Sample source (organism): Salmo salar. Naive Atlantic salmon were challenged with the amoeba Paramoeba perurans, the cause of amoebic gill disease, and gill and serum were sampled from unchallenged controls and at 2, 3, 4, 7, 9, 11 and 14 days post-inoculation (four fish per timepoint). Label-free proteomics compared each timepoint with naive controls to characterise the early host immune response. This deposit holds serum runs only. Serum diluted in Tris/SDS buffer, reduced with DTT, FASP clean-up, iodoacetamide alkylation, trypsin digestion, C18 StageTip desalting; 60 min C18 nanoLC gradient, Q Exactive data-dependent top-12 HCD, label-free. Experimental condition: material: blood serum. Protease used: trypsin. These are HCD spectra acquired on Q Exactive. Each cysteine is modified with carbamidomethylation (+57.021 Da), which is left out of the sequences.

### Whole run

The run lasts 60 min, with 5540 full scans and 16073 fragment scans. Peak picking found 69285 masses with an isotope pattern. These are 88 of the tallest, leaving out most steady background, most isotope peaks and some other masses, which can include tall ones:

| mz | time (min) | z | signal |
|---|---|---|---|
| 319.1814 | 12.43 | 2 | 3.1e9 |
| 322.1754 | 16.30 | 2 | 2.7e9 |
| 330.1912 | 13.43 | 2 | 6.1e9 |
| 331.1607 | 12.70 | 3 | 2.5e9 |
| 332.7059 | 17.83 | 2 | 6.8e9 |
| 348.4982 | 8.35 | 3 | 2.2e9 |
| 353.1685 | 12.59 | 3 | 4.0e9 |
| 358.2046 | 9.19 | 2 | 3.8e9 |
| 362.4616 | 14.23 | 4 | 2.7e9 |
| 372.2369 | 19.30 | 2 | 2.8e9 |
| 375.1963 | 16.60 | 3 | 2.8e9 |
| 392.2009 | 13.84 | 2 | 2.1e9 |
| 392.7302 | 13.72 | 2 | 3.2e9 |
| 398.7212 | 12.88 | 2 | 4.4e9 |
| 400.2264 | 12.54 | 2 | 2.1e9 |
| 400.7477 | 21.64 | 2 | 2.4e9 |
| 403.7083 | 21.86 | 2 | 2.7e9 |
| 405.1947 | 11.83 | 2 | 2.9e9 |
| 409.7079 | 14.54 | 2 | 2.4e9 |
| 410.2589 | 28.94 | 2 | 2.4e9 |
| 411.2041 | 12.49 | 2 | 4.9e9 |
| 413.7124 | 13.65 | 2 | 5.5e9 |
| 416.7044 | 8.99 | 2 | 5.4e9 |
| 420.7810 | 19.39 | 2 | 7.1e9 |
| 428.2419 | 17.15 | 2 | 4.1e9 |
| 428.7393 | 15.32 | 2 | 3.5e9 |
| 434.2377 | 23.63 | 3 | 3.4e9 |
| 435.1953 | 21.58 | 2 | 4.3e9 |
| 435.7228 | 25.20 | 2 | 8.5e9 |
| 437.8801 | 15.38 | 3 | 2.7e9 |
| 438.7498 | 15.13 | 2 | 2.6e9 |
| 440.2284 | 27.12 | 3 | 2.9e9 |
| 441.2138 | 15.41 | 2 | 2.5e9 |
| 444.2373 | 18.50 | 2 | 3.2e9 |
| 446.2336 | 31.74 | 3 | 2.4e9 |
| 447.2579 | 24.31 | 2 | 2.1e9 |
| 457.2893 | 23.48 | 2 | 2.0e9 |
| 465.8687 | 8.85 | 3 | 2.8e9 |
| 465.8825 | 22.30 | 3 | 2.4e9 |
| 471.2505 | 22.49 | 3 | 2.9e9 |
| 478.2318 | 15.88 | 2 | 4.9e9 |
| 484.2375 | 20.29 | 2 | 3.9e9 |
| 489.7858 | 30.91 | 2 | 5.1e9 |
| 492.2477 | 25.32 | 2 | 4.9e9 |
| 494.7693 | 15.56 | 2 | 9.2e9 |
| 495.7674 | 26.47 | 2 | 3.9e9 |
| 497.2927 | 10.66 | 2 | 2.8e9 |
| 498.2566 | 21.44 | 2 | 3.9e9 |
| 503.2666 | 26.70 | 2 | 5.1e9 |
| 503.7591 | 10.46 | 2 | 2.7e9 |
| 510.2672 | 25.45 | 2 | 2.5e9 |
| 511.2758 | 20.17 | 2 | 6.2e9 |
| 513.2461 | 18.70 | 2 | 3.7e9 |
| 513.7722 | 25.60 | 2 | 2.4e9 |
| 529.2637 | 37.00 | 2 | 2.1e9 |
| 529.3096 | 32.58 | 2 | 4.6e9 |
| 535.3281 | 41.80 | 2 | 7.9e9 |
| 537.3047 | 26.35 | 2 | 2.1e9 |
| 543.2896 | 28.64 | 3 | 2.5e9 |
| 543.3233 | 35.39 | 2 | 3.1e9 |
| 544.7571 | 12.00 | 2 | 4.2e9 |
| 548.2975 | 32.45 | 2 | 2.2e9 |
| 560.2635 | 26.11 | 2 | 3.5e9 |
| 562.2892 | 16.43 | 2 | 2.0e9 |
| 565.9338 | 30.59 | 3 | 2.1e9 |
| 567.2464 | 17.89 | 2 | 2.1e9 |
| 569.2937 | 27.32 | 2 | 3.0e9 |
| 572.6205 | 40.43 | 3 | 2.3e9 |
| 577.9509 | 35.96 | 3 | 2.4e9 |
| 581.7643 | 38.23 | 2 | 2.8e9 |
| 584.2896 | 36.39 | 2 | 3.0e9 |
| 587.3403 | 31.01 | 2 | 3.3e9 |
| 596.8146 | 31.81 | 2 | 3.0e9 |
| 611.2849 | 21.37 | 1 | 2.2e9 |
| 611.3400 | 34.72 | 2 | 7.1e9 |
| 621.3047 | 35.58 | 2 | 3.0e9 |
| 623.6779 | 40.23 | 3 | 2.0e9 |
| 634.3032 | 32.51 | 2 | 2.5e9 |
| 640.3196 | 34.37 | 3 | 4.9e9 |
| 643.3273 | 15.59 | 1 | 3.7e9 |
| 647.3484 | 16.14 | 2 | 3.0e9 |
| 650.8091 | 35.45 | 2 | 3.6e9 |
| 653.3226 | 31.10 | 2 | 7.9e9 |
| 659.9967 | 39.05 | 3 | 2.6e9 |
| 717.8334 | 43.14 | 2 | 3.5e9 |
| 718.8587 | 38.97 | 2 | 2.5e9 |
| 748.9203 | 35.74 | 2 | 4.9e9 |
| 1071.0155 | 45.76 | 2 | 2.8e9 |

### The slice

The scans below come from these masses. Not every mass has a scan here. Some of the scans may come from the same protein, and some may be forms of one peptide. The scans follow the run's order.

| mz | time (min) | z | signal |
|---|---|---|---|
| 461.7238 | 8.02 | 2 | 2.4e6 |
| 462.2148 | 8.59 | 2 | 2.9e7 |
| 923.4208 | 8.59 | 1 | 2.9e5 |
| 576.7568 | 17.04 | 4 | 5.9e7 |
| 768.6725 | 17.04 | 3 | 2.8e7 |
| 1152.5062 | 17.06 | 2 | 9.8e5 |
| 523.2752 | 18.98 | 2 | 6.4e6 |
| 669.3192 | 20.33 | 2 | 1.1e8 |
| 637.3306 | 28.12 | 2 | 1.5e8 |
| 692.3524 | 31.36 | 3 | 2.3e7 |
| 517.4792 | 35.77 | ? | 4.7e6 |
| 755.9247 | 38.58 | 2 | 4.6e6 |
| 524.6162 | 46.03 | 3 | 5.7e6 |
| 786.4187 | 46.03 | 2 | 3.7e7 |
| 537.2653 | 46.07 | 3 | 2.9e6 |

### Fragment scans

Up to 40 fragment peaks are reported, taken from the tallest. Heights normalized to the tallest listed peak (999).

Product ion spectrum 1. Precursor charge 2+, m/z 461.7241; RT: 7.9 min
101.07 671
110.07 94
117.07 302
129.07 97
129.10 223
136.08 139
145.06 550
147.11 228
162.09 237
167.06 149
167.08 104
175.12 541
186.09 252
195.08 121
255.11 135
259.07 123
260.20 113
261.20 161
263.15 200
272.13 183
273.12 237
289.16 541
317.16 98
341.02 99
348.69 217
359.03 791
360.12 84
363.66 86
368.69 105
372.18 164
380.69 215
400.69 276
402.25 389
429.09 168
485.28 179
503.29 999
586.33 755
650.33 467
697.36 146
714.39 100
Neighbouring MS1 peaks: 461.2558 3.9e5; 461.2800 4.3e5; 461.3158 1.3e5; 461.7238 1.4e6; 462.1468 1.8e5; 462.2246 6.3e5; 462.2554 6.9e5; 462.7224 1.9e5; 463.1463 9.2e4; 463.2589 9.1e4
Peak identities:
mz,ion
101.07,imm. Q
117.07,a(2)
145.06,b(2)
175.12,y(1)
186.09,GQ internal
255.11,b(3)-H2O
272.13,y(2)-NH3
273.12,b(3)
289.16,y(2)
317.16,y(5)-NH3++
380.69,y(6)-H2O++
402.25,y(3)
485.28,y(4)-H2O
503.29,y(4)
586.33,y(5)-CH4SO
650.33,y(5)
714.39,y(6)-CH4SO
Putative peptide: SGQM[Oxidation]TLNR, probability 99%

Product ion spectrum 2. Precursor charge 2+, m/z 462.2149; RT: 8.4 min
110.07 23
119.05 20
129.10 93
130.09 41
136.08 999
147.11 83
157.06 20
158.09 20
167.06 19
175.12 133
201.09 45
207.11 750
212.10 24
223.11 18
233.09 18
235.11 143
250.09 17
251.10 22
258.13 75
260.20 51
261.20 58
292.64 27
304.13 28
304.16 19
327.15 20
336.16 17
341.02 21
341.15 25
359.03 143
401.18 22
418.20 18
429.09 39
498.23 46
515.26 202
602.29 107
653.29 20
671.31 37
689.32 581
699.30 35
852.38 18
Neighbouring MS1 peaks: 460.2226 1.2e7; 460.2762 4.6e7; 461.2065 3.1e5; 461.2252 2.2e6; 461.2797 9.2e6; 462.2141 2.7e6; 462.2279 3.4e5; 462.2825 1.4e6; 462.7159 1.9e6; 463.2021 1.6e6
Peak identities:
mz,ion
136.08,imm. Y
158.09,y(1)-NH3
175.12,y(1)
207.11,a(2)
212.10,PN internal
223.11,YS-CO internal
233.09,YS-H2O internal
235.11,b(2)
251.10,YS internal
258.13,y(4)++
292.64,y(5)-H2O++
304.13,b(3)-H2O
304.16,y(2)
336.16,y(6)-H2O++
341.15,PNE internal
401.18,y(3)-NH3
418.20,y(3)
498.23,y(4)-NH3
515.26,y(4)
602.29,y(5)
671.31,y(6)-H2O
689.32,y(6)
852.38,y(7)
Putative peptide: AYSSPNER, probability 99%

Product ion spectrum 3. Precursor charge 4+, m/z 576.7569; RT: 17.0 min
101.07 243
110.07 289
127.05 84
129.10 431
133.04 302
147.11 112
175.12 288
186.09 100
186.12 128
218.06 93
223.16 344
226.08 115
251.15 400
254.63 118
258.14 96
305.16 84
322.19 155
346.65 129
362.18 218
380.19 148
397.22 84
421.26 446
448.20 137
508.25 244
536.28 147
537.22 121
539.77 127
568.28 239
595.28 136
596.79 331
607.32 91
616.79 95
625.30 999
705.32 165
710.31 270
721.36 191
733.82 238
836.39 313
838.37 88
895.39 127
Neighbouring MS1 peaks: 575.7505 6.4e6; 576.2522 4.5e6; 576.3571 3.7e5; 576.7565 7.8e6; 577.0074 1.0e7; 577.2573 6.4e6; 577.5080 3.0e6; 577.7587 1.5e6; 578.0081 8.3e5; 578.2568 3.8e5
Peak identities:
mz,ion
101.07,imm. Q
110.07,imm. H
133.04,imm. C(cam)
175.12,y(1)
186.09,QG internal
186.12,GK internal
218.06,GC internal
223.16,a(2)
251.15,b(2)
254.63,b(4)++
305.16,y(2)-NH3
322.19,y(2)
346.65,b(6)-H2O++
362.18,b(3)-H2O
380.19,b(3)
421.26,y(3)
448.20,b(8)++
508.25,b(4)
536.28,y(4)
539.77,y(10)++
568.28,y(11)++
595.28,b(5)
596.79,y(12)++
607.32,y(5)
616.79,y(13)-NH3++
625.30,y(13)++
705.32,y(14)++
710.31,b(6)
721.36,y(6)
733.82,y(15)++
836.39,y(7)
838.37,b(7)
895.39,b(8)
Putative peptide: HIEQSDQGCGGGGGKDNADVFR, probability 99%

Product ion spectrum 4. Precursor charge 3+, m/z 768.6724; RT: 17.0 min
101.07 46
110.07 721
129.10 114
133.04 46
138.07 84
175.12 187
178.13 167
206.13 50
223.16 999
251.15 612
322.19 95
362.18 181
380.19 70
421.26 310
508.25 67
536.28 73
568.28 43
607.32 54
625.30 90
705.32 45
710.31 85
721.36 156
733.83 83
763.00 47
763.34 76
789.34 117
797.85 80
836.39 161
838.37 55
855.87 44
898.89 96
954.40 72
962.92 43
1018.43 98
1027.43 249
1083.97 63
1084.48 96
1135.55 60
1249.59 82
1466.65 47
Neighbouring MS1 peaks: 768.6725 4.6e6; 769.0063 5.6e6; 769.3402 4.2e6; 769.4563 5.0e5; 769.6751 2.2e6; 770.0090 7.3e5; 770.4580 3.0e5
The same neutral mass as scan 3, at another charge and at about the same time. The peaks in common include scan 3's y(4), y(5), y(6), y(7), y(11)++, y(13)++, y(14)++ and y(15)++.
Peak identities:
mz,ion
101.07,imm. Q
110.07,imm. H
133.04,imm. C(cam)
175.12,y(1)
223.16,a(2)
251.15,b(2)
322.19,y(2)
362.18,b(3)-H2O
380.19,b(3)
421.26,y(3)
508.25,b(4)
536.28,y(4)
568.28,y(11)++
607.32,y(5)
625.30,y(13)++
705.32,y(14)++
710.31,b(6)
721.36,y(6)
733.83,y(15)++
763.00,parent-NH3+++
763.34,parent-NH3+++ isotope
789.34,y(16)-NH3++
797.85,y(16)++
836.39,y(7)
838.37,b(7)
898.89,y(18)++
954.40,y(19)-NH3++
962.92,y(19)++
1018.43,y(20)-H2O++
1027.43,y(20)++
1083.97,y(21)++
1084.48,y(21)++ isotope
1135.55,y(11)
1249.59,y(13)
1466.65,y(15)
Putative peptide: HIEQSDQGCGGGGGKDNADVFR, probability 99%

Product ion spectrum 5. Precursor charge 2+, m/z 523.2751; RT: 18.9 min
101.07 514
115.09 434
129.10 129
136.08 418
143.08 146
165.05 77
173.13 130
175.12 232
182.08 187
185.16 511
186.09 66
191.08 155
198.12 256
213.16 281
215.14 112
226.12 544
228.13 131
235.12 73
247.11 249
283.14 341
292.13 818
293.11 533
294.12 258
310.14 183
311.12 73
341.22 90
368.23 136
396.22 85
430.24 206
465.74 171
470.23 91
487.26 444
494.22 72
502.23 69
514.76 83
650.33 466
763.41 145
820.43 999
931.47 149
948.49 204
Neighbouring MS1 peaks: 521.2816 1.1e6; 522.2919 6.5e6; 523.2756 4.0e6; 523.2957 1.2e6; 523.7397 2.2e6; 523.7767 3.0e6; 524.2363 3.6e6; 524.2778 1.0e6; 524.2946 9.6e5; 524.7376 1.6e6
Peak identities:
mz,ion
101.07,imm. Q
136.08,imm. Y
175.12,y(1)
186.09,QG internal
198.12,a(2)
226.12,b(2)
283.14,b(3)
368.23,a(4)
396.22,b(4)
430.24,y(4)
465.74,y(9)-H2O++
470.23,y(5)-NH3
487.26,y(5)
514.76,parent-NH3++
650.33,y(6)
763.41,y(7)
820.43,y(8)
931.47,y(9)-NH3
948.49,y(9)
Putative peptide: PQGLYGPASR, probability 99%

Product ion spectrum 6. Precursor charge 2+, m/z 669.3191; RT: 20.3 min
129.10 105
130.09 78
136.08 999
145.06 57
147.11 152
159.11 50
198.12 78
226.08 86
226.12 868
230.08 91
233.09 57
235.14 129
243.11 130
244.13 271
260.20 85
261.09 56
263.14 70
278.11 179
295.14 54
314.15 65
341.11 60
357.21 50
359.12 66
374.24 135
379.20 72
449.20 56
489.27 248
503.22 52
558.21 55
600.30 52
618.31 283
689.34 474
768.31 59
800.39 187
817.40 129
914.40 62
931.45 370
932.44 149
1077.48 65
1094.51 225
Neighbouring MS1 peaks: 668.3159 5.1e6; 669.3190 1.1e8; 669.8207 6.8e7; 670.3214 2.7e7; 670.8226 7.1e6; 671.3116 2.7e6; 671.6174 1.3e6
Peak identities:
mz,ion
129.10,y(1)-H2O
130.09,y(1)-NH3
136.08,imm. Y
145.06,b(2)
147.11,y(1)
226.12,b(3)-H2O
230.08,DN internal
235.14,VY-CO internal
243.11,NQ internal
244.13,b(3)
260.20,y(2)
263.14,VY internal
278.11,YN internal
314.15,NQA internal
341.11,EDN-H2O internal
357.21,y(3)-NH3
359.12,EDN internal
374.24,y(3)
489.27,y(4)
503.22,b(5)-H2O
600.30,y(5)-H2O
618.31,y(5)
689.34,y(6)
800.39,y(7)-NH3
817.40,y(7)
931.45,y(8)
1077.48,y(9)-NH3
1094.51,y(9)
Putative peptide: GSVYNQAEDNIK, probability 99%

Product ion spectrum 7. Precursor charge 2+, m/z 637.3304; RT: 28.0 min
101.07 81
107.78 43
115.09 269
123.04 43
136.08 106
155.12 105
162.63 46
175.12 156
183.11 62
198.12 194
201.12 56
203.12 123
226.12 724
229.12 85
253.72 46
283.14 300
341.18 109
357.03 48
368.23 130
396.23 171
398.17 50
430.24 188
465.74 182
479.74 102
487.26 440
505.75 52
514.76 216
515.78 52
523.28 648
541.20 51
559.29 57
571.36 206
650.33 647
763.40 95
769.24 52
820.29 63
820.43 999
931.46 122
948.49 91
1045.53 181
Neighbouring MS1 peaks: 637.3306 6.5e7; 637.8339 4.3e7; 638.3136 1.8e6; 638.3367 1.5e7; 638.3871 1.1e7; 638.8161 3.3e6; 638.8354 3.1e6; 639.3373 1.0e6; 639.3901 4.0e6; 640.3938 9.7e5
Against scan 5, the neutral mass is about 228.11 Da heavier. The peaks in common include scan 5's y(1), y(4), y(5), y(6), y(8) and y(9).
Peak identities:
mz,ion
101.07,imm. Q
136.08,imm. Y
175.12,y(1)
198.12,PQ-CO internal
201.12,a(2)
226.12,PQ internal
229.12,b(2)
283.14,PQG internal
396.23,PQGL internal
398.17,DPQG internal
430.24,y(4)
465.74,y(9)-H2O++
487.26,y(5)
514.76,y(10)-NH3++
523.28,y(10)++
559.29,PQGLY internal
650.33,y(6)
820.43,y(8)
931.46,y(9)-NH3
948.49,y(9)
1045.53,y(10)
Putative peptide: LDPQGLYGPASR, probability 99%

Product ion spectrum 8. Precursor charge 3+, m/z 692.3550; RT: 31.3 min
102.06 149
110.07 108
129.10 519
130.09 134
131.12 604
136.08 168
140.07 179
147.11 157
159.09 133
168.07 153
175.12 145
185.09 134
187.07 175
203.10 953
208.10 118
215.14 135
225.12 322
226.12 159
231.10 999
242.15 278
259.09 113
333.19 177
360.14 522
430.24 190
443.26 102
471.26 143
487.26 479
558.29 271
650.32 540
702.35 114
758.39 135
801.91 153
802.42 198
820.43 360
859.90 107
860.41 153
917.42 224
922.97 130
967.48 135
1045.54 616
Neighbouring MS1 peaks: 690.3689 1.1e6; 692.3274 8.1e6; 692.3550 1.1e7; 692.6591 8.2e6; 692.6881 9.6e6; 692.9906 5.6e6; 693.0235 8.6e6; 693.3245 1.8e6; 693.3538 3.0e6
Against scan 7, the neutral mass is about 801.40 Da heavier. Recurring here: that scan's y(1), y(4), y(5), y(6), y(8) and y(10).
Peak identities:
mz,ion
102.06,imm. E
136.08,imm. Y
175.12,y(1)
203.10,a(2)
226.12,PQ internal
231.10,b(2)
259.09,EE internal
360.14,b(3)
430.24,y(4)
487.26,y(5)
650.32,y(6)
758.39,y(15)++
801.91,y(16)++
802.42,y(8)-H2O
820.43,y(8)
922.97,y(18)++
1045.54,y(10)
Putative peptide: TEELSGGKLDPQGLYGPASR, probability 90%

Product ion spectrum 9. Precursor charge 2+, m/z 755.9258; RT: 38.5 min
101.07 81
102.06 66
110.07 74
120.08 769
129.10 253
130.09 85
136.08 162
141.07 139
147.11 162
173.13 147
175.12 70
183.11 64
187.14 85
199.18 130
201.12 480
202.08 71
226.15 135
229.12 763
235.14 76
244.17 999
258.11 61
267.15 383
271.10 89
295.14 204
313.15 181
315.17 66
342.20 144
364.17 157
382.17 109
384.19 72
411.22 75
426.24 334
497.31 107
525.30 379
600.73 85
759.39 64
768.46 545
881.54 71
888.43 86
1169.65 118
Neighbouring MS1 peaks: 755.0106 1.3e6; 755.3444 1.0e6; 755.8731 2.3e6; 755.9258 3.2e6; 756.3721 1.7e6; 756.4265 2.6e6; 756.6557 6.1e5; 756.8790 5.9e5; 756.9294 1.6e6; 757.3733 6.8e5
Peak identities:
mz,ion
101.07,imm. Q
102.06,imm. E
129.10,y(1)-H2O
130.09,y(1)-NH3
147.11,y(1)
201.12,a(2)
202.08,SN internal
226.15,y(2)-H2O
229.12,b(2)
244.17,y(2)
313.15,PSQ internal
315.17,LSN internal
342.20,b(3)
411.22,b(4)-H2O
426.24,IPSQ internal
525.30,PSQLV internal
768.46,y(7)
881.54,y(8)
1169.65,y(11)
Putative peptide: VELSNSIPSQLVPK, probability 90%

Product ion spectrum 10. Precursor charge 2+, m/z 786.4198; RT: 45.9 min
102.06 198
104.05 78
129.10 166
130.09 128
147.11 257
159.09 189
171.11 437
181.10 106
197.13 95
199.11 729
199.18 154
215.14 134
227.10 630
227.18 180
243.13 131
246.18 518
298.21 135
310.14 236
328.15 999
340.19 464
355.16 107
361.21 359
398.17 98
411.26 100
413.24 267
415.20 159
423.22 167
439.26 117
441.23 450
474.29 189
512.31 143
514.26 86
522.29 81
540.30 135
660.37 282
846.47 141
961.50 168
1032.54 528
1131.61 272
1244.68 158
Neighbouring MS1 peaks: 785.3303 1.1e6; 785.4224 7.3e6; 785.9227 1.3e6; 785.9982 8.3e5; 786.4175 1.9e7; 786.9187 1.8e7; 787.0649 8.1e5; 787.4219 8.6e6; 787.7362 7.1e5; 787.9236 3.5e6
Peak identities:
mz,ion
102.06,imm. E
129.10,y(1)-H2O
130.09,y(1)-NH3
147.11,y(1)
159.09,imm. W
171.11,a(2)
181.10,b(2)-H2O
199.11,b(2)
215.14,EL-CO internal
227.10,PE internal
243.13,EL internal
246.18,y(2)
310.14,b(3)-H2O
328.15,b(3)
340.19,PEL internal
361.21,y(3)
413.24,a(4)
415.20,WID internal
423.22,b(4)-H2O
439.26,PELV internal
441.23,b(4)
474.29,y(4)
512.31,a(5)
522.29,b(5)-H2O
540.30,b(5)
660.37,y(5)
846.47,y(7)
961.50,y(8)
1032.54,y(9)
1131.61,y(10)
1244.68,y(11)
Putative peptide: TPELVADSVWIDVK, probability 99%

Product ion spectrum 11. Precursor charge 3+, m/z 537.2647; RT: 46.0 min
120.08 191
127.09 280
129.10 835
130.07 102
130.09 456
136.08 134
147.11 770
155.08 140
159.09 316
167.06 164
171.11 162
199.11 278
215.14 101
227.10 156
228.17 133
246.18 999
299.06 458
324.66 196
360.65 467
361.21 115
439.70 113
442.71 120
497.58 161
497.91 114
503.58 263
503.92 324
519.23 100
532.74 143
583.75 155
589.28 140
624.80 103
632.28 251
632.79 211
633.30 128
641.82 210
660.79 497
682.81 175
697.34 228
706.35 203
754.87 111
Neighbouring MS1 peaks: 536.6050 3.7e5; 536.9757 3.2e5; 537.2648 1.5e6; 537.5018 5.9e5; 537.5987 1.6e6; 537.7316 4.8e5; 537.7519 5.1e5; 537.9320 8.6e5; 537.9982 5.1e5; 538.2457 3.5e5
Peak identities:
mz,ion
129.10,y(1)-H2O
130.09,y(1)-NH3
147.11,y(1)
159.09,imm. W
171.11,a(2)
199.11,b(2)
228.17,y(2)-H2O
246.18,y(2)
361.21,y(3)
503.58,y(13)+++
503.92,y(13)+++ isotope
633.30,y(11)-NH3++
641.82,y(11)++
697.34,y(12)-H2O++
706.35,y(12)++
754.87,y(13)++
Putative peptide: TPELVADSVWIDVK with a calcium ion in place of two protons (+37.947 Da) (unlocalised), probability 40%

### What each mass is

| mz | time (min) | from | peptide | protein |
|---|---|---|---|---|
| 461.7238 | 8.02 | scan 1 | SGQM[Oxidation]TLNR | Complement C5 isoform X1 (A0A1S3PRG9) |
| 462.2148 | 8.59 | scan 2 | AYSSPNER | Complement C5 isoform X1 (A0A1S3PRG9) |
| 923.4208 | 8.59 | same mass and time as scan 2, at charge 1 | AYSSPNER | Complement C5 isoform X1 (A0A1S3PRG9) |
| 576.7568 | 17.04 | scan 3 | HIEQSDQGCGGGGGKDNADVFR | Complement C5 isoform X1 (A0A1S3PRG9) |
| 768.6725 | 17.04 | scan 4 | HIEQSDQGCGGGGGKDNADVFR | Complement C5 isoform X1 (A0A1S3PRG9) |
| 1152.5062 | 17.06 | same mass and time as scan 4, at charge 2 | HIEQSDQGCGGGGGKDNADVFR | Complement C5 isoform X1 (A0A1S3PRG9) |
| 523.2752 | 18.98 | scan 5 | PQGLYGPASR | Complement C5 isoform X1 (A0A1S3PRG9) |
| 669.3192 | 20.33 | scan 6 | GSVYNQAEDNIK | Complement C5 isoform X1 (A0A1S3PRG9) |
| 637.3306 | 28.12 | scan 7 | LDPQGLYGPASR | Complement C5 isoform X1 (A0A1S3PRG9) |
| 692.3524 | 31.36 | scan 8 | TEELSGGKLDPQGLYGPASR | Complement C5 isoform X1 (A0A1S3PRG9) |
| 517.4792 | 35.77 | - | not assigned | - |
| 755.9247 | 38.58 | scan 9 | VELSNSIPSQLVPK | Complement C5 isoform X1 (A0A1S3PRG9) |
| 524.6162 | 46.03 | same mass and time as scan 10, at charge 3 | TPELVADSVWIDVK | Complement C5 isoform X1 (A0A1S3PRG9) |
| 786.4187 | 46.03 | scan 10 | TPELVADSVWIDVK | Complement C5 isoform X1 (A0A1S3PRG9) |
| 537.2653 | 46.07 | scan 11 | TPELVADSVWIDVK + a calcium ion in place of two protons (+37.947 Da) (site open) (only a guess) | Complement C5 isoform X1 (A0A1S3PRG9), if the peptide is right |

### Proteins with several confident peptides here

- Scans 1, 2, 3, 4, 5, 6, 7, 8, 9 and 10: 9 peptides of Complement C5 isoform X1 (c5, A0A1S3PRG9). These scans cover residues 460-467, 555-568, 630-651, 789-796, 855-866, 951-970 and 972-985 of its 1692 residues. Scan 11 may belong here too.